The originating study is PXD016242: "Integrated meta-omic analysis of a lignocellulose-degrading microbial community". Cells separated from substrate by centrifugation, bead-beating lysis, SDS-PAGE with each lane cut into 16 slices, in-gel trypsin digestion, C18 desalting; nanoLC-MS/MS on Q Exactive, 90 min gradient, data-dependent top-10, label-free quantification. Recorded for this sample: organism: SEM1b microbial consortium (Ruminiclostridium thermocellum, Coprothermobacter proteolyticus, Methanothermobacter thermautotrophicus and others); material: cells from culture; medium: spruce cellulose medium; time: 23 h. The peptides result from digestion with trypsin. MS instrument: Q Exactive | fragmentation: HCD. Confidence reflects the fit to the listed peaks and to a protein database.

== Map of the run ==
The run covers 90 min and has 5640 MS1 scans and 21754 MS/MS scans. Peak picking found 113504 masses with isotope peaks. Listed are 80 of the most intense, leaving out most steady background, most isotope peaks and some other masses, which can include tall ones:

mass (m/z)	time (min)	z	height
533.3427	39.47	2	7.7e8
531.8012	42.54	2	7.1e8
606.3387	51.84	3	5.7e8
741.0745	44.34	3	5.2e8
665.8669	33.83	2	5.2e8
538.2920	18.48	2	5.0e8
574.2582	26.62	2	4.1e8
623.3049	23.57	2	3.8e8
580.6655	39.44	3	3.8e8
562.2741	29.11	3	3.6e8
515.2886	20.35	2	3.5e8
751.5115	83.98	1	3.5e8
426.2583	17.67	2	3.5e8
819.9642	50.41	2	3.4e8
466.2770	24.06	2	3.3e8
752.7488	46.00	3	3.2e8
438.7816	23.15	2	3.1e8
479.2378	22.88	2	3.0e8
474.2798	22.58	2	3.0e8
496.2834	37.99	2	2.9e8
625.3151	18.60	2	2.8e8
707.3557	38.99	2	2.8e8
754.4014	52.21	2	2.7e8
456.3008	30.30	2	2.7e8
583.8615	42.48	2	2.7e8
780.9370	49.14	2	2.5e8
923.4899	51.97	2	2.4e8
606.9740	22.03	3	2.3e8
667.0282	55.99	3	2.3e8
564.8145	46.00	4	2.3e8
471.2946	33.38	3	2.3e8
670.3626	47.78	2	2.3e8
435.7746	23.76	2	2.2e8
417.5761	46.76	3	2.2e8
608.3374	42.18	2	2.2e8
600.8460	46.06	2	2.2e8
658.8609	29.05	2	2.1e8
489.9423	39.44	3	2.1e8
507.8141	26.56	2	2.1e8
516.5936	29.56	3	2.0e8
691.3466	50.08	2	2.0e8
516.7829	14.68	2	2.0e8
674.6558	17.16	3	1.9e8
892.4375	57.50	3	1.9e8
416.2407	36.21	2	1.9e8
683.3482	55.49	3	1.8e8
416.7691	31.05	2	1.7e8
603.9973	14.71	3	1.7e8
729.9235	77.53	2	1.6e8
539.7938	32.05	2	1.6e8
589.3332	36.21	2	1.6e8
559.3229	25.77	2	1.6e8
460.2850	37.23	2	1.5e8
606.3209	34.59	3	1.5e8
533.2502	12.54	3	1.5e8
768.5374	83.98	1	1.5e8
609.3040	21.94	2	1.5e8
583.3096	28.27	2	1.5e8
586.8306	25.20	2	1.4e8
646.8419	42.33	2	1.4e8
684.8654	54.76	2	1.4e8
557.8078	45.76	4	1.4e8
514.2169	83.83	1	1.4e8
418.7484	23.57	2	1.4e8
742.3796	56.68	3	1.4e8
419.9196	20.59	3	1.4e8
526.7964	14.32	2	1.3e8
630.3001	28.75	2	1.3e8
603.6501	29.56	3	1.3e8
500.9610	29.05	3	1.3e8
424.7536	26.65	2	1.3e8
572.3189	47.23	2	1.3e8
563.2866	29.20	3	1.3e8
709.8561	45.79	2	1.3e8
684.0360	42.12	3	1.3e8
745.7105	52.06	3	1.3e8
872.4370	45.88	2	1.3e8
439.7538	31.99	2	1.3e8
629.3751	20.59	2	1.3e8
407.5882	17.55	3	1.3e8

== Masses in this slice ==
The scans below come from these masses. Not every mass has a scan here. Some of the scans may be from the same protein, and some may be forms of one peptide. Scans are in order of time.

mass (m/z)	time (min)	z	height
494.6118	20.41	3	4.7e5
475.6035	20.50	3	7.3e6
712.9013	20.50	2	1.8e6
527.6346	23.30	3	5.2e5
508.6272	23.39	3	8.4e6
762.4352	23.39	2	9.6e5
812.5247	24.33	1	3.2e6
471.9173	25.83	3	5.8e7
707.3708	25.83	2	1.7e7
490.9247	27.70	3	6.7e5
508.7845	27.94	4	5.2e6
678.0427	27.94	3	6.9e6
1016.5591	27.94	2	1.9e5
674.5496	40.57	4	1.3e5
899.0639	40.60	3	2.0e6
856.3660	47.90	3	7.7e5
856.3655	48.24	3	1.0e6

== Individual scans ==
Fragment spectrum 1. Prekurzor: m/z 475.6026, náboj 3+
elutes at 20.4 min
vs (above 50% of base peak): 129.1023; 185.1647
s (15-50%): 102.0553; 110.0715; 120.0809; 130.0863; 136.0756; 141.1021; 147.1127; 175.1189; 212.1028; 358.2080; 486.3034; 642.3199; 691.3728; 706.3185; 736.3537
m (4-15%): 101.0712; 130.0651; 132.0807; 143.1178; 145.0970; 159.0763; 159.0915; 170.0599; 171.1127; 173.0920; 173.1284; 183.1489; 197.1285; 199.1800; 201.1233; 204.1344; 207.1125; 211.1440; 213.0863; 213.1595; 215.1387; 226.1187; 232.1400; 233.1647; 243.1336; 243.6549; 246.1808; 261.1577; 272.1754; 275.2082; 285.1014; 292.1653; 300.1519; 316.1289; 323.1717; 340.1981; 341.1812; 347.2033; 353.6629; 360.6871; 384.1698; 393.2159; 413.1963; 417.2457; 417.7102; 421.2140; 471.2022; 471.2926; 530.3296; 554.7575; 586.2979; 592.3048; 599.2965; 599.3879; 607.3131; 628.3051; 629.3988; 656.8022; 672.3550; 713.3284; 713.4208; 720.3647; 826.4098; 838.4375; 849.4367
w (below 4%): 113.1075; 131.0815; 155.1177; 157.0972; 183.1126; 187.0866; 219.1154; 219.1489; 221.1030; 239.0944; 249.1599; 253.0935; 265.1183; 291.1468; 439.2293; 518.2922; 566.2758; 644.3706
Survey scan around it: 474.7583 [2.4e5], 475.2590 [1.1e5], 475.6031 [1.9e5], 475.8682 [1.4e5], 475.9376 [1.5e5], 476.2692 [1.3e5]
Putative peptide: KM[+15.9949]HVSIEILPNK
Certainty: 99%
Other possibilities: none close
Protein: 3-phosphoshikimate 1-carboxyvinyltransferase (aroA, A3DGD9, Acetivibrio thermocellus)
Peak identities:
147.1127 y1
261.1577 y2
131.0815 y2(2+)
358.2080 y3
471.2926 y4
713.4208 y6
413.1963 b3
599.2965 b5
300.1519 b5(2+)
421.2140 b7(2+)
129.1023 y1-H2O
130.0863 y1-NH3
340.1981 y3-H2O
341.1812 y3-NH3
291.1468 b5-H2O(2+)
102.0553 immonium E
110.0715 immonium H

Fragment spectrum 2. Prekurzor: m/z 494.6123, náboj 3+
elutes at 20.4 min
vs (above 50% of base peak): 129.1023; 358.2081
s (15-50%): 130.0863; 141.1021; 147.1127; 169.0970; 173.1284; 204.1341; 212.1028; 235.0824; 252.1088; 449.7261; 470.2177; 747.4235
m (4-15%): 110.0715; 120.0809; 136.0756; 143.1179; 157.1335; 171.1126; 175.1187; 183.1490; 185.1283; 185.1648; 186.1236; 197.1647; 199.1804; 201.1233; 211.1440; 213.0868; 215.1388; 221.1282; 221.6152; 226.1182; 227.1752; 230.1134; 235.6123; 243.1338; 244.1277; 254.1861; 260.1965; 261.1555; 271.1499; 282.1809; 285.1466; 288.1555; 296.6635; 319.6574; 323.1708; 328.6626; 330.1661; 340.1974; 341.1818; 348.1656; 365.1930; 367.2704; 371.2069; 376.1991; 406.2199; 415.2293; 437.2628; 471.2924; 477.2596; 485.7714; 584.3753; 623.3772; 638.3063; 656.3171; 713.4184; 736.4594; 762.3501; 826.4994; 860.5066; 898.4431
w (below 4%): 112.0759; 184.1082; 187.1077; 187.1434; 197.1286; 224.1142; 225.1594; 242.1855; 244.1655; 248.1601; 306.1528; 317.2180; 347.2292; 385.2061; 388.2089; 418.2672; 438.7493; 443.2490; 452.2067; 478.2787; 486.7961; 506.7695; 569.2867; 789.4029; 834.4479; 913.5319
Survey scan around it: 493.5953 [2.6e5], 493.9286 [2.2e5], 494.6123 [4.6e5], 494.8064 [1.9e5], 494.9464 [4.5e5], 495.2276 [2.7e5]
Relative to scan 1, the neutral mass is about 57.03 Da heavier. Recurring here: that scan's y1, y2, y3, y4 and y6. Shifted by that mass, divided by the ion's charge: that scan's b3 to 470.2177, b5 to 656.3171, b5(2+) to 328.6626, b7(2+) to 449.7261.
Putative peptide: [+57.0215]-KM[+15.9949]HVSIEILPNK
Certainty: 75%
Other possibilities: K[+57.0215]M[+15.9949]HVSIEILPNK [15%]
Protein: 3-phosphoshikimate 1-carboxyvinyltransferase (aroA, A3DGD9, Acetivibrio thermocellus)
Peak identities, taking the likeliest candidate:
147.1127 y1
261.1555 y2
358.2081 y3
471.2924 y4
584.3753 y5
713.4184 y6
826.4994 y7
913.5319 y8
186.1236 b1
470.2177 b3
235.6123 b3(2+)
569.2867 b4
285.1466 b4(2+)
656.3171 b5
328.6626 b5(2+)
385.2061 b6(2+)
898.4431 b7
449.7261 b7(2+)
129.1023 y1-H2O
130.0863 y1-NH3
244.1277 y2-NH3
340.1974 y3-H2O
341.1818 y3-NH3
406.2199 b3-CH4SO
452.2067 b3-H2O
638.3063 b5-H2O
319.6574 b5-H2O(2+)
376.1991 b6-H2O(2+)
834.4479 b7-CH4SO
330.1661 internal SIE
443.2490 internal SIEI
110.0715 immonium H

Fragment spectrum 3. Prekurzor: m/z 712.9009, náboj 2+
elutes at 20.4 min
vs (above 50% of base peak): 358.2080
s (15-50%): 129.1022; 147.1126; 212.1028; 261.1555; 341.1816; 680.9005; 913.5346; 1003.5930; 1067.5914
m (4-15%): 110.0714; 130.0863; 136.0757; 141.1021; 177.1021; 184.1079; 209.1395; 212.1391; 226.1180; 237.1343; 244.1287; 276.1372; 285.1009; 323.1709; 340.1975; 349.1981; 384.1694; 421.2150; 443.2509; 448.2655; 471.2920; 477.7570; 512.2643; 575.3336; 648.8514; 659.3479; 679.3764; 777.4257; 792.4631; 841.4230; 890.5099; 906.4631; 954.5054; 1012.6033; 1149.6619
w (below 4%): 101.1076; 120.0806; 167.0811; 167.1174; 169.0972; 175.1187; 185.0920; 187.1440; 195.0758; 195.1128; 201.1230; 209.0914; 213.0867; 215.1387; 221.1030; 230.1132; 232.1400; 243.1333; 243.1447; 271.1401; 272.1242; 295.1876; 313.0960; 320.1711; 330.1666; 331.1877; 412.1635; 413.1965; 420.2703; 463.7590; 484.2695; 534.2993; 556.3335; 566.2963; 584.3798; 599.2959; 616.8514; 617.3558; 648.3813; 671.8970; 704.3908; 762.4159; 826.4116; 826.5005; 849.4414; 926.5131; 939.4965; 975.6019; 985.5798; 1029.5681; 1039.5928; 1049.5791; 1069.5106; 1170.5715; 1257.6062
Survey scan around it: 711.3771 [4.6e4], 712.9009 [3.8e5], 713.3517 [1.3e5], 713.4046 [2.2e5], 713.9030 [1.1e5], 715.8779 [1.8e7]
The same neutral mass as scan 1, in a different charge state and at about the same time. The peaks in common include that scan's b3, b5, b7(2+), y1, y2, y3 and y4.
Putative peptide: KM[+15.9949]HVSIEILPNK
Certainty: 99%
Other possibilities: none close
Protein: 3-phosphoshikimate 1-carboxyvinyltransferase (aroA, A3DGD9, Acetivibrio thermocellus)
Peak identities:
147.1126 y1
261.1555 y2
358.2080 y3
471.2920 y4
584.3798 y5
826.5005 y7
913.5346 y8
1012.6033 y9
1149.6619 y10
575.3336 y10(2+)
648.8514 y11(2+)
276.1372 b2
413.1965 b3
512.2643 b4
599.2959 b5
841.4230 b7
421.2150 b7(2+)
954.5054 b8
477.7570 b8(2+)
1067.5914 b9
534.2993 b9(2+)
129.1022 y1-H2O
130.0863 y1-NH3
243.1447 y2-H2O
244.1287 y2-NH3
340.1975 y3-H2O
341.1816 y3-NH3
448.2655 y8-H2O(2+)
616.8514 y11-CH4SO(2+)
212.1391 b2-CH4SO
349.1981 b3-CH4SO
648.3813 b6-CH4SO
777.4257 b7-CH4SO
890.5099 b8-CH4SO
1003.5930 b9-CH4SO
1049.5791 b9-H2O
101.1076 a1
484.2695 a4
926.5131 a8
1039.5928 a9
680.9005 precursor-CH4SO(2+)
704.3908 precursor-NH3(2+)
184.1079 internal PN-CO
201.1230 internal SI
209.1395 internal HV-CO
212.1028 internal PN
215.1387 internal IE-CO
237.1343 internal HV
243.1333 internal IE
285.1009 internal M[+15.9949]H
330.1666 internal SIE
384.1694 internal M[+15.9949]HV
443.2509 internal SIEI
110.0714 immonium H
617.3558 y11-CH4SO(2+) isotope

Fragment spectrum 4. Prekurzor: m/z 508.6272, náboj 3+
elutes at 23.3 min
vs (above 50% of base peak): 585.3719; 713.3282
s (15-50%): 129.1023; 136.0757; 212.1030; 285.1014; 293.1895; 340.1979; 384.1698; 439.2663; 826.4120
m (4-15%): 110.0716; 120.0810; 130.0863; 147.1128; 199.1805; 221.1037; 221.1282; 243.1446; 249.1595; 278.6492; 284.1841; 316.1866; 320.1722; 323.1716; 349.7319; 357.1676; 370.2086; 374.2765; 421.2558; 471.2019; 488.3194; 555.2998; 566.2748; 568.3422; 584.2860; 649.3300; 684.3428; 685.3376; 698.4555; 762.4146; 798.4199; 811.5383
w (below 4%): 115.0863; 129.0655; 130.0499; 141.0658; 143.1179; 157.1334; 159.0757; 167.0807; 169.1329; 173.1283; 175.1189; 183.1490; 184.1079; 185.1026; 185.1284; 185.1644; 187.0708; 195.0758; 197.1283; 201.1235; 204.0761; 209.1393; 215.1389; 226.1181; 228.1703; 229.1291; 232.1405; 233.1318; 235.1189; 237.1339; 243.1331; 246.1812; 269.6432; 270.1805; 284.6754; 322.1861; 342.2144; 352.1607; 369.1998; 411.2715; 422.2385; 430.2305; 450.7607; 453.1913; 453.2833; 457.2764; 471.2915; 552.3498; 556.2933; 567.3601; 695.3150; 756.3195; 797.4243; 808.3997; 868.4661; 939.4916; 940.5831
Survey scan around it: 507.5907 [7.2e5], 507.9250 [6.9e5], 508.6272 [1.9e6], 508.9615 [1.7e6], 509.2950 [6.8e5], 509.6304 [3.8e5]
Putative peptide: M[+15.9949]HVSIEILPNKVK
Certainty: 99%
Other possibilities: none close
Protein: 3-phosphoshikimate 1-carboxyvinyltransferase (aroA, A3DGD9, Acetivibrio thermocellus)
Peak identities:
147.1128 y1
246.1812 y2
374.2765 y3
488.3194 y4
585.3719 y5
293.1895 y5(2+)
698.4555 y6
349.7319 y6(2+)
811.5383 y7
940.5831 y8
285.1014 b2
384.1698 b3
471.2019 b4
584.2860 b5
713.3282 b6
357.1676 b6(2+)
826.4120 b7
939.4916 b8
129.1023 y1-H2O
130.0863 y1-NH3
228.1703 y2-H2O
471.2915 y4-NH3
568.3422 y5-NH3
284.6754 y5-NH3(2+)
221.1037 b2-CH4SO
320.1722 b3-CH4SO
453.1913 b4-H2O
566.2748 b5-H2O
649.3300 b6-CH4SO
695.3150 b6-H2O
762.4146 b7-CH4SO
808.3997 b7-H2O
556.2933 a5
685.3376 a6
798.4199 a7
173.1283 internal SI-CO
184.1079 internal PN-CO
201.1235 internal SI
209.1393 internal HV-CO
212.1030 internal PN
215.1389 internal IE-CO
237.1339 internal HV
243.1331 internal IE
243.1446 internal NK
340.1979 internal PNK
342.2144 internal NKV
439.2663 internal PNKV
453.2833 internal LPNK
110.0716 immonium H

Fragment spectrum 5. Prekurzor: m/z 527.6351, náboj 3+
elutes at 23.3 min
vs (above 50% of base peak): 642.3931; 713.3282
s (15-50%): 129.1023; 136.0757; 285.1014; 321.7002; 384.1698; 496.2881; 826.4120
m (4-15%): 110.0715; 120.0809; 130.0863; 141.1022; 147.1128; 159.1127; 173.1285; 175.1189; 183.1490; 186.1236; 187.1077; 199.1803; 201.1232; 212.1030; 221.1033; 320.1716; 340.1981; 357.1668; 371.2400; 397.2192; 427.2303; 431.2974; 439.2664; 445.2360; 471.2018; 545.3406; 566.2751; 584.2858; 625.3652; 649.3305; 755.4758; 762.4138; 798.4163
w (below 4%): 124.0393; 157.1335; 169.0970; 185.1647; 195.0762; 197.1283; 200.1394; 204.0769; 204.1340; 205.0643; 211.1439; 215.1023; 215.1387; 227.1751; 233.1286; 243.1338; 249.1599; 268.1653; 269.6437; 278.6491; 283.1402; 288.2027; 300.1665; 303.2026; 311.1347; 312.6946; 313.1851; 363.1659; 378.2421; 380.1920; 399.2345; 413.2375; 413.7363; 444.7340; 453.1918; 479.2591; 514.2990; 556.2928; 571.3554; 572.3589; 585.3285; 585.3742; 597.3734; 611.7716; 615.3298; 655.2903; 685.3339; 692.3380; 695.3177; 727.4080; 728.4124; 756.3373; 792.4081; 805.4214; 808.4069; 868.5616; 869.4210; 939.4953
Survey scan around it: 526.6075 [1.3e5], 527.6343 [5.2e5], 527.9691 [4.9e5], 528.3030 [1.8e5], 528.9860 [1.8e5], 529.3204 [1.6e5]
Putative peptide: M[+15.9949]HVSIEILPNK[+57.0215]VK
Certainty: 45%
Other possibilities: M[+15.9949]HVSIEILPNKVK[+57.0215] [20%]
Protein: 3-phosphoshikimate 1-carboxyvinyltransferase (aroA, A3DGD9, Acetivibrio thermocellus), if the peptide is right
Peak identities, taking the likeliest candidate:
147.1128 y1
431.2974 y3
545.3406 y4
642.3931 y5
321.7002 y5(2+)
755.4758 y6
378.2421 y6(2+)
868.5616 y7
285.1014 b2
384.1698 b3
471.2018 b4
584.2858 b5
713.3282 b6
357.1668 b6(2+)
826.4120 b7
939.4953 b8
129.1023 y1-H2O
130.0863 y1-NH3
625.3652 y5-NH3
313.1851 y5-NH3(2+)
221.1033 b2-CH4SO
320.1716 b3-CH4SO
453.1918 b4-H2O
566.2751 b5-H2O
649.3305 b6-CH4SO
695.3177 b6-H2O
762.4138 b7-CH4SO
808.4069 b7-H2O
556.2928 a5
685.3339 a6
798.4163 a7
159.1127 internal VS-CO
169.0970 internal VS-H2O
173.1285 internal SI-CO
183.1490 internal LP-CO
187.1077 internal VS
199.1803 internal IL-CO
201.1232 internal SI
211.1439 internal LP
212.1030 internal PN
215.1387 internal IE-CO
227.1751 internal IL
243.1338 internal IE
300.1665 internal NK[+57.0215]
397.2192 internal PNK[+57.0215]
399.2345 internal NK[+57.0215]V
496.2881 internal PNK[+57.0215]V
110.0715 immonium H

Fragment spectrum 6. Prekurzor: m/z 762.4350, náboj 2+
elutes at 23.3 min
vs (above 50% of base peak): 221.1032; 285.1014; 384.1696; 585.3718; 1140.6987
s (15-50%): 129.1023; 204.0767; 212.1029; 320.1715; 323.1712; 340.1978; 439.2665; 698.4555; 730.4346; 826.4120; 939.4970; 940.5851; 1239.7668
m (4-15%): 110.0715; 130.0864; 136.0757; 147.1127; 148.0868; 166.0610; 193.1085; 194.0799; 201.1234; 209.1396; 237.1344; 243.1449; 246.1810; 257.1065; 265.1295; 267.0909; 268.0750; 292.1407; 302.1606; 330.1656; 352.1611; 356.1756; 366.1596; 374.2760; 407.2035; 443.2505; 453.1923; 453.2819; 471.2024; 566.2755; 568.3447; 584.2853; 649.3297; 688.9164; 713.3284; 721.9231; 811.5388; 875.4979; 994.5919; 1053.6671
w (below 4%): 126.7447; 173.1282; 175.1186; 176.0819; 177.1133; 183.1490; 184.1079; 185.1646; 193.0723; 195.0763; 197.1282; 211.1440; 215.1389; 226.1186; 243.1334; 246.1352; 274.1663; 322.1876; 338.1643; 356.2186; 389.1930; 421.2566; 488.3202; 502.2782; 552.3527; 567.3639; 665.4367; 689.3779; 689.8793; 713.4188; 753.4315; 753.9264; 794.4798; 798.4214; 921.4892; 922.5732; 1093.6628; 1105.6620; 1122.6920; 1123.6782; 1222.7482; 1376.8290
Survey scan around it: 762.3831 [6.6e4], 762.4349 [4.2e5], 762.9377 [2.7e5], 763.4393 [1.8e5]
The same neutral mass as scan 4, in a different charge state and at about the same time. Recurring here: scan 4's y1, y2, y3, y4, y5, y6, y7 and y8.
Putative peptide: M[+15.9949]HVSIEILPNKVK
Certainty: 99%
Other possibilities: none close
Protein: 3-phosphoshikimate 1-carboxyvinyltransferase (aroA, A3DGD9, Acetivibrio thermocellus)
Peak identities:
147.1127 y1
246.1810 y2
374.2760 y3
488.3202 y4
585.3718 y5
698.4555 y6
811.5388 y7
940.5851 y8
1053.6671 y9
1140.6987 y10
1239.7668 y11
1376.8290 y12
688.9164 y12(2+)
285.1014 b2
384.1696 b3
471.2024 b4
584.2853 b5
713.3284 b6
826.4120 b7
939.4970 b8
689.3779 b12(2+)
129.1023 y1-H2O
130.0864 y1-NH3
568.3447 y5-NH3
922.5732 y8-H2O
1122.6920 y10-H2O
1123.6782 y10-NH3
1222.7482 y11-NH3
221.1032 b2-CH4SO
267.0909 b2-H2O
320.1715 b3-CH4SO
366.1596 b3-H2O
407.2035 b4-CH4SO
453.1923 b4-H2O
566.2755 b5-H2O
649.3297 b6-CH4SO
875.4979 b8-CH4SO
921.4892 b8-H2O
257.1065 a2
356.1756 a3
798.4214 a7
730.4346 precursor-CH4SO(2+)
753.4315 precursor-H2O(2+)
753.9264 precursor-NH3(2+)
173.1282 internal SI-CO
183.1490 internal LP-CO
184.1079 internal PN-CO
201.1234 internal SI
209.1396 internal HV-CO
211.1440 internal LP
212.1029 internal PN
215.1389 internal IE-CO
237.1344 internal HV
243.1334 internal IE
243.1449 internal NK
330.1656 internal SIE
340.1978 internal PNK
356.2186 internal IEI
439.2665 internal PNKV
443.2505 internal SIEI
453.2819 internal LPNK
110.0715 immonium H
689.8793 b12(2+) isotope

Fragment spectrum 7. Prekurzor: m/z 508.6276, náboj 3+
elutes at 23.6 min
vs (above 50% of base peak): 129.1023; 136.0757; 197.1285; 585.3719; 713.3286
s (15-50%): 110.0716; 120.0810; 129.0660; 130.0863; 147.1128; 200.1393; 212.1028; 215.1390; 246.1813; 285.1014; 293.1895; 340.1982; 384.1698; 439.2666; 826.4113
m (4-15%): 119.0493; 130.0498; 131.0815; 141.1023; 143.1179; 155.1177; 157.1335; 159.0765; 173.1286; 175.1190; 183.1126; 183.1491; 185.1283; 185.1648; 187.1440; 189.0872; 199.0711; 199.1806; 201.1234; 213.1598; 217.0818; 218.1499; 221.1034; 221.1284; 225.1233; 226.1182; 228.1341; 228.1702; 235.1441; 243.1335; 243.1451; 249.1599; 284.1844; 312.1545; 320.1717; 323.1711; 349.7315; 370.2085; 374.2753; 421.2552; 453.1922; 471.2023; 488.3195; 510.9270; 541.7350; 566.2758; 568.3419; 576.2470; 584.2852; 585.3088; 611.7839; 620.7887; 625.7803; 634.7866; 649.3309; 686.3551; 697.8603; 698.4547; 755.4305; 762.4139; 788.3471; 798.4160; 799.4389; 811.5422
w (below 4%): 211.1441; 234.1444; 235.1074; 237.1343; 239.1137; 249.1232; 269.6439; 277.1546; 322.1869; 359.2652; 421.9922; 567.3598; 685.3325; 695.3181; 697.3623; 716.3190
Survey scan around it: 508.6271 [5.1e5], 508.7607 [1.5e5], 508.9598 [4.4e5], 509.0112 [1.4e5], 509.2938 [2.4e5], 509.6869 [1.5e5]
The same precursor as scan 4 and at about the same time. Shared peaks include scan 4's y2, y3, y4, y5, y5(2+), y6, y6(2+) and y7.
Putative peptide: M[+15.9949]HVSIEILPNKVK
Certainty: 99%
Other possibilities: none close
Protein: 3-phosphoshikimate 1-carboxyvinyltransferase (aroA, A3DGD9, Acetivibrio thermocellus)
Peak identities:
147.1128 y1
246.1813 y2
374.2753 y3
488.3195 y4
585.3719 y5
293.1895 y5(2+)
698.4547 y6
349.7315 y6(2+)
811.5422 y7
285.1014 b2
384.1698 b3
471.2023 b4
584.2852 b5
713.3286 b6
826.4113 b7
129.1023 y1-H2O
130.0863 y1-NH3
228.1702 y2-H2O
568.3419 y5-NH3
221.1034 b2-CH4SO
320.1717 b3-CH4SO
453.1922 b4-H2O
566.2758 b5-H2O
649.3309 b6-CH4SO
695.3181 b6-H2O
762.4139 b7-CH4SO
685.3325 a6
798.4160 a7
340.1982 internal PNK
439.2666 internal PNKV
110.0716 immonium H

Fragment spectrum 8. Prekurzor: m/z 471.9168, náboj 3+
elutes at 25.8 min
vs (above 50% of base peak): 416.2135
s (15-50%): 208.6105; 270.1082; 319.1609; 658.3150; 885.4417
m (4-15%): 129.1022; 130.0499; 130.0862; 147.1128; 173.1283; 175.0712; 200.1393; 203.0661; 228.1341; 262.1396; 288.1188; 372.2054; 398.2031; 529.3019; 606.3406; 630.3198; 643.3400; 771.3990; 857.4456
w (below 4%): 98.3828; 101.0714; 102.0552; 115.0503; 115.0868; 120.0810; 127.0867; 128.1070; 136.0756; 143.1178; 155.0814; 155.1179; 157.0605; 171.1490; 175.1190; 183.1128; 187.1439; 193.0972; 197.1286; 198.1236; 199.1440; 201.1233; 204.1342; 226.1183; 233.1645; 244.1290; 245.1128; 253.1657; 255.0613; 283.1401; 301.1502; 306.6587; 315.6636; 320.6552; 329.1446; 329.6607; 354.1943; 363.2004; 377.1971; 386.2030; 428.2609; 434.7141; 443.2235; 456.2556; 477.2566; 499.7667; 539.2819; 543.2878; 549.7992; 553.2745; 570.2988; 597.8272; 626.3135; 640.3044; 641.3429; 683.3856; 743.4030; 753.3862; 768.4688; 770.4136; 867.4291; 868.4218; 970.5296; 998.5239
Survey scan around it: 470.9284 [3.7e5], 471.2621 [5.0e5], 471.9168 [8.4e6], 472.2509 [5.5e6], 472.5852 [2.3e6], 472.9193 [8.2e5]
Putative peptide: DSLRGEINIPGDK
Certainty: 99%
Other possibilities: none close
Protein: 3-phosphoshikimate 1-carboxyvinyltransferase (aroA, A3DGD9, Acetivibrio thermocellus)
Peak identities:
147.1128 y1
262.1396 y2
319.1609 y3
416.2135 y4
208.6105 y4(2+)
529.3019 y5
643.3400 y6
549.7992 y10(2+)
606.3406 y11(2+)
203.0661 b2
658.3150 b6
329.6607 b6(2+)
771.3990 b7
386.2030 b7(2+)
885.4417 b8
443.2235 b8(2+)
998.5239 b9
499.7667 b9(2+)
129.1022 y1-H2O
130.0862 y1-NH3
244.1290 y2-H2O
245.1128 y2-NH3
301.1502 y3-H2O
398.2031 y4-H2O
626.3135 y6-NH3
597.8272 y11-NH3(2+)
641.3429 y12-NH3(2+)
640.3044 b6-H2O
320.6552 b6-H2O(2+)
753.3862 b7-H2O
377.1971 b7-H2O(2+)
867.4291 b8-H2O
868.4218 b8-NH3
434.7141 b8-NH3(2+)
539.2819 b10-H2O(2+)
175.0712 a2
630.3198 a6
743.4030 a7
857.4456 a8
970.5296 a9
127.0867 internal PG-CO
155.0814 internal PG
173.1283 internal SL-CO
183.1128 internal SL-H2O
200.1393 internal IN-CO
201.1233 internal SL
228.1341 internal IN
270.1082 internal PGD
456.2556 internal LRGE
102.0552 immonium E

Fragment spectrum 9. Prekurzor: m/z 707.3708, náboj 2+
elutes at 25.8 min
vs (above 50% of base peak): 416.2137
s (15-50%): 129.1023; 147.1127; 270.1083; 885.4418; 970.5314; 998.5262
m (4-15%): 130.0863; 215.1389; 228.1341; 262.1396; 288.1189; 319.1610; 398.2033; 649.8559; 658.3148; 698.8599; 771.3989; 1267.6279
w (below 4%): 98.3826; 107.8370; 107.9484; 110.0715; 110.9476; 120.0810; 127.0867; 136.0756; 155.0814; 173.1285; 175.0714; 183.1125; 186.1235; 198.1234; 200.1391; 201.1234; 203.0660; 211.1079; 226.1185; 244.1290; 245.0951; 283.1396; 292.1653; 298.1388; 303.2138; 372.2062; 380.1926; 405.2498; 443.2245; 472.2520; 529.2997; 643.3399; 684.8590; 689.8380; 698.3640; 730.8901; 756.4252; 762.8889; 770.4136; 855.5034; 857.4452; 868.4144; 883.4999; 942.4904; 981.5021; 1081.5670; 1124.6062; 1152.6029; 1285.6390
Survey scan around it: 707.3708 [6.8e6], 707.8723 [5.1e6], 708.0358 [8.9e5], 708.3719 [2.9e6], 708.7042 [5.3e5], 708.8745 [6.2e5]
The same neutral mass as scan 8, in a different charge state and at about the same time. Shared peaks include scan 8's b8(2+), b9, y1, y2, y3, y4, y5 and y6.
Putative peptide: DSLRGEINIPGDK
Certainty: 99%
Other possibilities: none close
Protein: 3-phosphoshikimate 1-carboxyvinyltransferase (aroA, A3DGD9, Acetivibrio thermocellus)
Peak identities:
147.1127 y1
262.1396 y2
319.1610 y3
416.2137 y4
529.2997 y5
643.3399 y6
756.4252 y7
942.4904 y9
649.8559 y12(2+)
203.0660 b2
472.2520 b4
658.3148 b6
771.3989 b7
885.4418 b8
443.2245 b8(2+)
998.5262 b9
1152.6029 b11
1267.6279 b12
129.1023 y1-H2O
130.0863 y1-NH3
244.1290 y2-H2O
398.2033 y4-H2O
1081.5670 y10-NH3
298.1388 b3-H2O
868.4144 b8-NH3
981.5021 b9-NH3
175.0714 a2
857.4452 a8
970.5314 a9
1124.6062 a11
698.3640 precursor-H2O(2+)
698.8599 precursor-NH3(2+)
127.0867 internal PG-CO
155.0814 internal PG
173.1285 internal SL-CO
183.1125 internal SL-H2O
200.1391 internal IN-CO
201.1234 internal SL
228.1341 internal IN
270.1083 internal PGD

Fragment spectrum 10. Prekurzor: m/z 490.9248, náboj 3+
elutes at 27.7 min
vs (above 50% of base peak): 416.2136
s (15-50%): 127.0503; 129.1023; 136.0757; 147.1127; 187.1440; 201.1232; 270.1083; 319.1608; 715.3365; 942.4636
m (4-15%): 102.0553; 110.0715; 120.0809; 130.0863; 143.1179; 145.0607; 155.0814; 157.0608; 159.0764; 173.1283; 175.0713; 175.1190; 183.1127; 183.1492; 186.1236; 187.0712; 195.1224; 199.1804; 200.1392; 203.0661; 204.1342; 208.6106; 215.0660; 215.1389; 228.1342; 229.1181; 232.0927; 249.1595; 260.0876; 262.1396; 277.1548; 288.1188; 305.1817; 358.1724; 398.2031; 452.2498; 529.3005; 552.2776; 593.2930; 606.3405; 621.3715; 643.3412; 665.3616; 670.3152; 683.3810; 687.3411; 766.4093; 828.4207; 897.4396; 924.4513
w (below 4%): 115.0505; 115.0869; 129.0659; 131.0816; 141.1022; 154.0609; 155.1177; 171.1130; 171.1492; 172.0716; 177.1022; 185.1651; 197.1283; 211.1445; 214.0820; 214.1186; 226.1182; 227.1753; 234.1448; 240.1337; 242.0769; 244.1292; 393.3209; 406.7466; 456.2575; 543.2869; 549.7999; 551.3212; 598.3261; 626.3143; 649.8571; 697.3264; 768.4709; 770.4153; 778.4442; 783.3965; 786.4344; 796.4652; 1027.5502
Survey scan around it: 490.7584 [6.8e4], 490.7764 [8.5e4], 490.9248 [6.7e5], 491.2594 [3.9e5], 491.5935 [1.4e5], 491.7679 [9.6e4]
Compared with scan 8, this peptide measures about 57.02 Da heavier. Shared peaks include that scan's y2, y3, y4, y4(2+), y5, y6, y10(2+) and y11(2+). Moved by the same mass, divided by the ion's charge: scan 8's b2 to 260.0876, b6 to 715.3365, b6(2+) to 358.1724, b7 to 828.4207, b8 to 942.4636.
Putative peptide: [+57.0215]-DSLRGEINIPGDK
Certainty: 80%
Other possibilities: D[+57.0215]SLRGEINIPGDK [5%]
Protein: 3-phosphoshikimate 1-carboxyvinyltransferase (aroA, A3DGD9, Acetivibrio thermocellus)
Peak identities, taking the likeliest candidate:
147.1127 y1
262.1396 y2
319.1608 y3
416.2136 y4
208.6106 y4(2+)
529.3005 y5
643.3412 y6
549.7999 y10(2+)
606.3405 y11(2+)
649.8571 y12(2+)
260.0876 b2
715.3365 b6
358.1724 b6(2+)
828.4207 b7
942.4636 b8
129.1023 y1-H2O
130.0863 y1-NH3
244.1292 y2-H2O
398.2031 y4-H2O
626.3143 y6-NH3
242.0769 b2-H2O
697.3264 b6-H2O
924.4513 b8-H2O
145.0607 a1
232.0927 a2
687.3411 a6
270.1083 internal PGD
456.2575 internal LRGE
102.0553 immonium E

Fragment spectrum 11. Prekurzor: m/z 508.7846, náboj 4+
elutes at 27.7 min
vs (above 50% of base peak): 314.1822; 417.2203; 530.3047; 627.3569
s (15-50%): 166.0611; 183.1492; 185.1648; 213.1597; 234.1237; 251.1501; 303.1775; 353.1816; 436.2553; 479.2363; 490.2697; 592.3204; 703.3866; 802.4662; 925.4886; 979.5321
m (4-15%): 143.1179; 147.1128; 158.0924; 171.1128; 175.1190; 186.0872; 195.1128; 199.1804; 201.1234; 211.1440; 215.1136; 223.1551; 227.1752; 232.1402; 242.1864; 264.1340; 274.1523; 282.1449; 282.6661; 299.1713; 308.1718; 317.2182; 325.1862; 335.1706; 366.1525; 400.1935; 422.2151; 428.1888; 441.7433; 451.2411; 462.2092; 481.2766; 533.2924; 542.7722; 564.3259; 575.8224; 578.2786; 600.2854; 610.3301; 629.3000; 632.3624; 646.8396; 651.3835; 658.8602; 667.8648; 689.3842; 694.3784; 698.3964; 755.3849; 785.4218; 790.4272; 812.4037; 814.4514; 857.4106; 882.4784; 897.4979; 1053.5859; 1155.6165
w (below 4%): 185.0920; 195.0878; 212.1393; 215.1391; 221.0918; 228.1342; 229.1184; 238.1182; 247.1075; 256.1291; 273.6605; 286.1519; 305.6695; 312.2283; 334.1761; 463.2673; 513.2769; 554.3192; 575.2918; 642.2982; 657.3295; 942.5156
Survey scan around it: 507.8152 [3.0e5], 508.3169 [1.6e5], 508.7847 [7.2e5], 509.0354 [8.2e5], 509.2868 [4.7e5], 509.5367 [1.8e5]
Putative peptide: IHGNGLYGLKPPSAPLNAGR
Certainty: 99%
Other possibilities: none close
Protein: 3-phosphoshikimate 1-carboxyvinyltransferase (aroA, A3DGD9, Acetivibrio thermocellus)
Peak identities:
175.1190 y1
232.1402 y2
303.1775 y3
417.2203 y4
530.3047 y5
627.3569 y6
314.1822 y6(2+)
698.3964 y7
785.4218 y8
882.4784 y9
441.7433 y9(2+)
979.5321 y10
490.2697 y10(2+)
554.3192 y11(2+)
251.1501 b2
308.1718 b3
422.2151 b4
479.2363 b5
592.3204 b6
755.3849 b7
812.4037 b8
925.4886 b9
1053.5859 b10
575.8224 b11(2+)
667.8648 b13(2+)
703.3866 b14(2+)
158.0924 y1-NH3
215.1136 y2-NH3
286.1519 y3-NH3
400.1935 y4-NH3
513.2769 y5-NH3
610.3301 y6-NH3
305.6695 y6-NH3(2+)
462.2092 b5-NH3
575.2918 b6-NH3
658.8602 b13-H2O(2+)
694.3784 b14-H2O(2+)
223.1551 a2
451.2411 a5
564.3259 a6
897.4979 a9
143.1179 internal GL-CO
171.1128 internal GL
183.1492 internal PL-CO
185.0920 internal PS
186.0872 internal NA
195.0878 internal HG
195.1128 internal PP
211.1440 internal PL
221.0918 internal YG
228.1342 internal LN
238.1182 internal PSA-H2O
242.1864 internal LK
256.1291 internal PSA
264.1340 internal PPS-H2O
282.1449 internal PPS
299.1713 internal LNA
325.1862 internal PLN
334.1761 internal GLY
353.1816 internal PPSA
366.1525 internal HGNG
Probably co-isolated: VIVAVSEGIK (2+), giving y1 147.1128, b2 213.1597, b3 312.2283, y3 317.2182, y5 533.2924, y6 632.3624, y8 802.4662

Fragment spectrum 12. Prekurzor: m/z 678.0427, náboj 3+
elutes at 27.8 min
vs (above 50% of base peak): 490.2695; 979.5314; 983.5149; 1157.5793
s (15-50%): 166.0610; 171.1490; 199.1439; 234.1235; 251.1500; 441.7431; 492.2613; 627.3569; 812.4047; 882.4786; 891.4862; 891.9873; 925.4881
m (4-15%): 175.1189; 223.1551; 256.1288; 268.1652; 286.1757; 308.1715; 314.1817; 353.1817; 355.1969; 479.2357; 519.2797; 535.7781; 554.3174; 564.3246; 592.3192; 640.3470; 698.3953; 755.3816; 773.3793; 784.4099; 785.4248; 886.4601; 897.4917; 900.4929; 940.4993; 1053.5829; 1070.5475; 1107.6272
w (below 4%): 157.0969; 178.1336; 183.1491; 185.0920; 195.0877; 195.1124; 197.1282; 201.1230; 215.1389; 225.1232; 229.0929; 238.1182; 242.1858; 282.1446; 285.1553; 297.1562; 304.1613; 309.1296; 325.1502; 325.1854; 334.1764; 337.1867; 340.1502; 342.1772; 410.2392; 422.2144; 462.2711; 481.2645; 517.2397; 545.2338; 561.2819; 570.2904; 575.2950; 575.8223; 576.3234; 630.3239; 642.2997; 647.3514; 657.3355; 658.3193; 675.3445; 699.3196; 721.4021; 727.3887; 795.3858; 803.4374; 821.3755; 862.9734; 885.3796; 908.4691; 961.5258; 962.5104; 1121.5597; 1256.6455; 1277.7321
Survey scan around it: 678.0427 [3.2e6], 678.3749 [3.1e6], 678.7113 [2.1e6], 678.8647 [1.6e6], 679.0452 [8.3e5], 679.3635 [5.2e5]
Same neutral mass as scan 11, at another charge and at about the same time. Recurring here: that scan's y6(2+), y7, y8, y9, y9(2+), y10, y10(2+) and y11(2+).
Putative peptide: IHGNGLYGLKPPSAPLNAGR
Certainty: 99%
Other possibilities: none close
Protein: 3-phosphoshikimate 1-carboxyvinyltransferase (aroA, A3DGD9, Acetivibrio thermocellus)
Peak identities:
175.1189 y1
627.3569 y6
314.1817 y6(2+)
698.3953 y7
785.4248 y8
882.4786 y9
441.7431 y9(2+)
979.5314 y10
490.2695 y10(2+)
1107.6272 y11
554.3174 y11(2+)
1277.7321 y13
862.9734 y17(2+)
891.4862 y18(2+)
640.3470 y19(3+)
251.1500 b2
308.1715 b3
422.2144 b4
479.2357 b5
592.3192 b6
755.3816 b7
812.4047 b8
925.4881 b9
1053.5829 b10
575.8223 b11(2+)
961.5258 y10-H2O
962.5104 y10-NH3
481.2645 y10-H2O(2+)
575.2950 b6-NH3
795.3858 b8-NH3
908.4691 b9-NH3
891.9873 b18-H2O(2+)
223.1551 a2
564.3246 a6
727.3887 a7
784.4099 a8
897.4917 a9
157.0969 internal PS-CO
185.0920 internal PS
195.0877 internal HG
195.1124 internal PP
229.0929 internal GNG
238.1182 internal PSA-H2O
242.1858 internal LK
256.1288 internal PSA
282.1446 internal PPS
285.1553 internal NGL
309.1296 internal HGN
325.1854 internal PLN
334.1764 internal GLY
342.1772 internal GNGL
353.1817 internal PPSA
410.2392 internal KPPS
462.2711 internal YGLK
576.3234 b11(2+) isotope

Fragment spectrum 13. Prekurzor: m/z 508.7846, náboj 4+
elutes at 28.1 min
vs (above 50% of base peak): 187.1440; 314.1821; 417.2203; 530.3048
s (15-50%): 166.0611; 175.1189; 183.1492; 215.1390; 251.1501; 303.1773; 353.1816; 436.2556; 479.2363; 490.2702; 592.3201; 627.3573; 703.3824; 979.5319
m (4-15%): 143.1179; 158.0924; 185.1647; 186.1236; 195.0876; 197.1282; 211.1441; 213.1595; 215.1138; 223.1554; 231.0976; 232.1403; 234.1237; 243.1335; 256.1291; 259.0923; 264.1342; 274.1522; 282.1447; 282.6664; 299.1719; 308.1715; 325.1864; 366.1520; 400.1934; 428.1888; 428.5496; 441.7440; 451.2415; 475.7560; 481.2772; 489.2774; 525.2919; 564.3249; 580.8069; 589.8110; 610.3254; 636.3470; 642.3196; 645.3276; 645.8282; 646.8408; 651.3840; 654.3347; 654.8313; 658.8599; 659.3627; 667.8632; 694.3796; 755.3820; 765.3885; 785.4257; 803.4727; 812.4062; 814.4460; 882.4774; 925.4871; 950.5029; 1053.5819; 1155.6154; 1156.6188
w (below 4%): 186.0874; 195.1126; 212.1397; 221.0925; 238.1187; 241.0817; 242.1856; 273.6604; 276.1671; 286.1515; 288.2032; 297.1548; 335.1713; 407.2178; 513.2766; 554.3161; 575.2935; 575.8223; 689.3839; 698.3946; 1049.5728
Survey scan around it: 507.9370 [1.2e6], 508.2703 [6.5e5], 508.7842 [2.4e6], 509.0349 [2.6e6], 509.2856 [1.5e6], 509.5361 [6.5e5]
Same precursor as scan 11 and at about the same time. The peaks in common include that scan's y6(2+), y7, y8, y9, y9(2+), y10, y10(2+) and y11(2+).
Putative peptide: IHGNGLYGLKPPSAPLNAGR
Certainty: 99%
Other possibilities: none close
Protein: 3-phosphoshikimate 1-carboxyvinyltransferase (aroA, A3DGD9, Acetivibrio thermocellus)
Peak identities:
175.1189 y1
232.1403 y2
303.1773 y3
417.2203 y4
530.3048 y5
627.3573 y6
314.1821 y6(2+)
698.3946 y7
785.4257 y8
882.4774 y9
441.7440 y9(2+)
979.5319 y10
490.2702 y10(2+)
554.3161 y11(2+)
251.1501 b2
308.1715 b3
479.2363 b5
592.3201 b6
755.3820 b7
812.4062 b8
925.4871 b9
1053.5819 b10
575.8223 b11(2+)
667.8632 b13(2+)
703.3824 b14(2+)
158.0924 y1-NH3
215.1138 y2-NH3
286.1515 y3-NH3
400.1934 y4-NH3
513.2766 y5-NH3
610.3254 y6-NH3
575.2935 b6-NH3
658.8599 b13-H2O(2+)
694.3796 b14-H2O(2+)
223.1554 a2
451.2415 a5
564.3249 a6
183.1492 internal PL-CO
186.0874 internal NA
195.0876 internal HG
195.1126 internal PP
211.1441 internal PL
221.0925 internal YG
238.1187 internal PSA-H2O
242.1856 internal LK
256.1291 internal PSA
264.1342 internal PPS-H2O
282.1447 internal PPS
299.1719 internal LNA
325.1864 internal PLN
353.1816 internal PPSA
366.1520 internal HGNG
659.3627 b13-H2O(2+) isotope

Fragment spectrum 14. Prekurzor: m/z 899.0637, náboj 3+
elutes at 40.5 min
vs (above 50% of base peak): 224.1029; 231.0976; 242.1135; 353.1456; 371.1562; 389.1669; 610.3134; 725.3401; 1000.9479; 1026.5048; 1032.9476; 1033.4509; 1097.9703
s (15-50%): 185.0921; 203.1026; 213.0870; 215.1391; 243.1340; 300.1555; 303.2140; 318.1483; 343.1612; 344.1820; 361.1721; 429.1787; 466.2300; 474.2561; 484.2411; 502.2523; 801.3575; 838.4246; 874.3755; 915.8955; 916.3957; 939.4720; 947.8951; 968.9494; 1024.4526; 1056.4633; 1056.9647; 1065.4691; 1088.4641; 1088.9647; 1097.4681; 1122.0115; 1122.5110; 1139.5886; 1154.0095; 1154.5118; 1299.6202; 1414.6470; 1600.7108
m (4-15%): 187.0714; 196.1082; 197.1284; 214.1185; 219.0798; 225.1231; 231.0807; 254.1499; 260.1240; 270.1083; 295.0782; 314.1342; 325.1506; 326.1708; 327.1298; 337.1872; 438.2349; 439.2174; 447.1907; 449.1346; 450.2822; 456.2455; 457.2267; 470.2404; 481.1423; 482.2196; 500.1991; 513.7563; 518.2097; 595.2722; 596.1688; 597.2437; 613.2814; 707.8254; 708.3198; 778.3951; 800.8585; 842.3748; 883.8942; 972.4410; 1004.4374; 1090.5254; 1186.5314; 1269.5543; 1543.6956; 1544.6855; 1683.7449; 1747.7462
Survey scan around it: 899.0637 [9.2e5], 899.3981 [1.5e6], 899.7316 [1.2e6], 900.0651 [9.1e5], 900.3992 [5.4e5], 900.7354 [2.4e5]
Putative peptide: GTTEIEGLM[+15.9949]M[+15.9949]GEDC[+57.0215]LSTIDC[+57.0215]FRK
Certainty: 99%
Other possibilities: none close
Protein: 3-phosphoshikimate 1-carboxyvinyltransferase (aroA, A3DGD9, Acetivibrio thermocellus)
Peak identities:
303.2140 y2
450.2822 y3
610.3134 y4
725.3401 y5
838.4246 y6
939.4720 y7
470.2404 y7(2+)
1026.5048 y8
513.7563 y8(2+)
1139.5886 y9
1299.6202 y10
1414.6470 y11
707.8254 y11(2+)
1543.6956 y12
1600.7108 y13
800.8585 y13(2+)
1747.7462 y14
874.3755 y14(2+)
947.8951 y15(2+)
1004.4374 y16(2+)
1032.9476 y17(2+)
1097.4681 y18(2+)
1154.0095 y19(2+)
260.1240 b3
389.1669 b4
502.2523 b5
708.3198 y5-NH3
1683.7449 y14-CH4SO
842.3748 y14-CH4SO(2+)
915.8955 y15-CH4SO(2+)
972.4410 y16-CH4SO(2+)
1000.9479 y17-CH4SO(2+)
1065.4691 y18-CH4SO(2+)
1088.4641 y18-H2O(2+)
1088.9647 y18-NH3(2+)
1122.0115 y19-CH4SO(2+)
242.1135 b3-H2O
371.1562 b4-H2O
484.2411 b5-H2O
613.2814 b6-H2O
361.1721 a4
474.2561 a5
185.0921 internal TT-H2O
187.0714 internal EG
197.1284 internal TI-H2O
203.1026 internal TT
213.0870 internal TE-H2O
215.1391 internal TI
225.1231 internal EI-H2O
231.0976 internal TE
243.1340 internal EI
295.0782 internal M[+15.9949]M[+15.9949]
300.1555 internal IEG
318.1483 internal GLM[+15.9949]
326.1708 internal TEI-H2O
344.1820 internal TEI
447.1907 internal EGLM[+15.9949]
449.1346 internal M[+15.9949]GED
481.1423 internal M[+15.9949]M[+15.9949]GE
801.3575 y13(2+) isotope
916.3957 y15-CH4SO(2+) isotope
1033.4509 y17(2+) isotope
1097.9703 y18(2+) isotope
1122.5110 y19-CH4SO(2+) isotope
1154.5118 y19(2+) isotope

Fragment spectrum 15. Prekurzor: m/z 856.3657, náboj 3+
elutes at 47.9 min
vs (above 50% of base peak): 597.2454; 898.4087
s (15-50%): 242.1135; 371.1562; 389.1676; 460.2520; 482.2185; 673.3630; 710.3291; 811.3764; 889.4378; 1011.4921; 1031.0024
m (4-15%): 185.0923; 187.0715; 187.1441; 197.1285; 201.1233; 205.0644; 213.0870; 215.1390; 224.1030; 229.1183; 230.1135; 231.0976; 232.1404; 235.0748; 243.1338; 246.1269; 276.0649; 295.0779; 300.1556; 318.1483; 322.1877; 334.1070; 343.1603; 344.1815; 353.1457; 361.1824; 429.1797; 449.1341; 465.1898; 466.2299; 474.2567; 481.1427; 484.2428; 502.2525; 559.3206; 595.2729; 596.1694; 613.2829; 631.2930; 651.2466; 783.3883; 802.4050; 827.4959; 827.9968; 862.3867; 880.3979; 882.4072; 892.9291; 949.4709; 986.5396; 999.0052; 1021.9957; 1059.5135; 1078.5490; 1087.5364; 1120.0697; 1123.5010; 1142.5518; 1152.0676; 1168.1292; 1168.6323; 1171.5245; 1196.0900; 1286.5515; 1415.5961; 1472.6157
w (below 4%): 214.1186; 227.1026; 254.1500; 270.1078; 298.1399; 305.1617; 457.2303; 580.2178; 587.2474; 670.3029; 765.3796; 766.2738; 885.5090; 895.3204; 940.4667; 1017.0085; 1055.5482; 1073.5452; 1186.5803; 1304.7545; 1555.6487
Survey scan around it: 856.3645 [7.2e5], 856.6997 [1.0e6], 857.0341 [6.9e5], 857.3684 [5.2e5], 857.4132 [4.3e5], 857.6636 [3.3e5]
Relative to scan 14, this peptide measures about 128.09 Da lighter. Shared peaks include that scan's b4 and b5. Moved by the same mass: that scan's y3 to 322.1877 (y2 here), y4 to 482.2185 (y3 here), y5 to 597.2454 (y4 here), y6 to 710.3291 (y5 here), y7 to 811.3764 (y6 here).
Putative peptide: GTTEIEGLM[+15.9949]M[+15.9949]GEDC[+57.0215]LSTIDC[+57.0215]FR
Certainty: 99%
Other possibilities: none close
Protein: 3-phosphoshikimate 1-carboxyvinyltransferase (aroA, A3DGD9, Acetivibrio thermocellus)
Peak identities:
322.1877 y2
482.2185 y3
597.2454 y4
710.3291 y5
811.3764 y6
898.4087 y7
1011.4921 y8
1171.5245 y9
1286.5515 y10
1415.5961 y11
1472.6157 y12
389.1676 b4
502.2525 b5
631.2930 b6
305.1617 y2-NH3
465.1898 y3-NH3
580.2178 y4-NH3
880.3979 y7-H2O
1555.6487 y13-CH4SO
242.1135 b3-H2O
371.1562 b4-H2O
484.2428 b5-H2O
613.2829 b6-H2O
670.3029 b7-H2O
783.3883 b8-H2O
474.2567 a5
187.0715 internal EG
187.1441 internal TI-CO
197.1285 internal TI-H2O
201.1233 internal LS
205.0644 internal M[+15.9949]G
213.0870 internal TE-H2O
215.1390 internal TI
229.1183 internal ID
231.0976 internal TE
243.1338 internal EI
276.0649 internal DC[+57.0215]
295.0779 internal M[+15.9949]M[+15.9949]
300.1556 internal IEG
318.1483 internal GLM[+15.9949]
334.1070 internal M[+15.9949]GE
344.1815 internal TEI
449.1341 internal M[+15.9949]GED
481.1427 internal M[+15.9949]M[+15.9949]GE

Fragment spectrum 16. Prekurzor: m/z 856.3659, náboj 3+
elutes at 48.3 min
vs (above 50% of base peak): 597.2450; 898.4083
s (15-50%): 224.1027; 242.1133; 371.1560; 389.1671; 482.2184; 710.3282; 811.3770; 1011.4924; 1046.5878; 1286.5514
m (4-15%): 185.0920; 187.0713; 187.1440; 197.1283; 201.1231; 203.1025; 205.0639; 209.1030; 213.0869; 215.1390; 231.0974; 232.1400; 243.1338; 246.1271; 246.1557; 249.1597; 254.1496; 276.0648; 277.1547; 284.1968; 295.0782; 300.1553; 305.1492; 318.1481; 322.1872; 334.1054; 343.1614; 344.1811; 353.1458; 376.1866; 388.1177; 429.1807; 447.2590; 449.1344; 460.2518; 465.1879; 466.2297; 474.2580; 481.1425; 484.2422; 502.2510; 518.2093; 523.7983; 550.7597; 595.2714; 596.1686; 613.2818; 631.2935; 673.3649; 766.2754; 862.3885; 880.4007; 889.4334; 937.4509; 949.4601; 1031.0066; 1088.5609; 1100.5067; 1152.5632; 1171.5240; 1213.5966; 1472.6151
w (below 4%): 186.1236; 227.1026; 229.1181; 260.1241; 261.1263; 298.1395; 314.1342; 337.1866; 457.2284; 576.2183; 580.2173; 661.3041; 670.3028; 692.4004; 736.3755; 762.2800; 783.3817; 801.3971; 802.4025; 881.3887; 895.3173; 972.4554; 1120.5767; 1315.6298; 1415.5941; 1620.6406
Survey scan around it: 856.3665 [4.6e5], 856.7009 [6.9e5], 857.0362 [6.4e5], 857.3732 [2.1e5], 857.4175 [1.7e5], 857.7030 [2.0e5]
Same precursor as scan 15 and at about the same time. Shared peaks include that scan's y5, y6, y7, y8, y9, y10, y11 and y12.
Putative peptide: GTTEIEGLM[+15.9949]M[+15.9949]GEDC[+57.0215]LSTIDC[+57.0215]FR
Certainty: 99%
Other possibilities: none close
Protein: 3-phosphoshikimate 1-carboxyvinyltransferase (aroA, A3DGD9, Acetivibrio thermocellus)
Peak identities:
322.1872 y2
482.2184 y3
597.2450 y4
710.3282 y5
811.3770 y6
898.4083 y7
1011.4924 y8
1171.5240 y9
1286.5514 y10
1415.5941 y11
1472.6151 y12
260.1241 b3
389.1671 b4
502.2510 b5
631.2935 b6
801.3971 b8
465.1879 y3-NH3
580.2173 y4-NH3
880.4007 y7-H2O
881.3887 y7-NH3
242.1133 b3-H2O
371.1560 b4-H2O
484.2422 b5-H2O
613.2818 b6-H2O
670.3028 b7-H2O
783.3817 b8-H2O
474.2580 a5
185.0920 internal TT-H2O
187.0713 internal EG
187.1440 internal TI-CO
197.1283 internal TI-H2O
201.1231 internal LS
203.1025 internal TT
205.0639 internal M[+15.9949]G
213.0869 internal TE-H2O
215.1390 internal TI
229.1181 internal ID
231.0974 internal TE
243.1338 internal EI
261.1263 internal LM[+15.9949]
276.0648 internal DC[+57.0215]
295.0782 internal M[+15.9949]M[+15.9949]
300.1553 internal IEG
318.1481 internal GLM[+15.9949]
334.1054 internal M[+15.9949]GE
344.1811 internal TEI
449.1344 internal M[+15.9949]GED
481.1425 internal M[+15.9949]M[+15.9949]GE
802.4025 b8 isotope

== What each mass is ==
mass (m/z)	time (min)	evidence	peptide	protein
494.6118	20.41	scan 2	[+57.0215]-KM[+15.9949]HVSIEILPNK (site uncertain)	aroA
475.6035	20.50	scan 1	KM[+15.9949]HVSIEILPNK	aroA
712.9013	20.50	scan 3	KM[+15.9949]HVSIEILPNK	aroA
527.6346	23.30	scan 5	M[+15.9949]HVSIEILPNK[+57.0215]VK (only a guess)	aroA, if the peptide is right
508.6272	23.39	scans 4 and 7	M[+15.9949]HVSIEILPNKVK	aroA
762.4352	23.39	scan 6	M[+15.9949]HVSIEILPNKVK	aroA
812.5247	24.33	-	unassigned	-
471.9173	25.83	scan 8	DSLRGEINIPGDK	aroA
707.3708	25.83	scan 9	DSLRGEINIPGDK	aroA
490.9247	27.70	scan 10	[+57.0215]-DSLRGEINIPGDK (site uncertain)	aroA
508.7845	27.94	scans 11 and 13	IHGNGLYGLKPPSAPLNAGR	aroA
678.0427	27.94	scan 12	IHGNGLYGLKPPSAPLNAGR	aroA
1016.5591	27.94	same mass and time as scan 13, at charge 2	IHGNGLYGLKPPSAPLNAGR	aroA
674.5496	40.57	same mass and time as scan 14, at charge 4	GTTEIEGLM[+15.9949]M[+15.9949]GEDC[+57.0215]LSTIDC[+57.0215]FRK	aroA
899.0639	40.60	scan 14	GTTEIEGLM[+15.9949]M[+15.9949]GEDC[+57.0215]LSTIDC[+57.0215]FRK	aroA
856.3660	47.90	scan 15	GTTEIEGLM[+15.9949]M[+15.9949]GEDC[+57.0215]LSTIDC[+57.0215]FR	aroA
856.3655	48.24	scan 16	GTTEIEGLM[+15.9949]M[+15.9949]GEDC[+57.0215]LSTIDC[+57.0215]FR	aroA

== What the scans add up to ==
- Scans 1, 2, 3, 4, 6, 7, 8, 9, 10, 11, 12, 13, 14, 15 and 16: 6 peptides of 3-phosphoshikimate 1-carboxyvinyltransferase (aroA, A3DGD9, Acetivibrio thermocellus). These scans cover residues 7-19 and 34-89 of its 423 residues. Scan 5 may belong here too.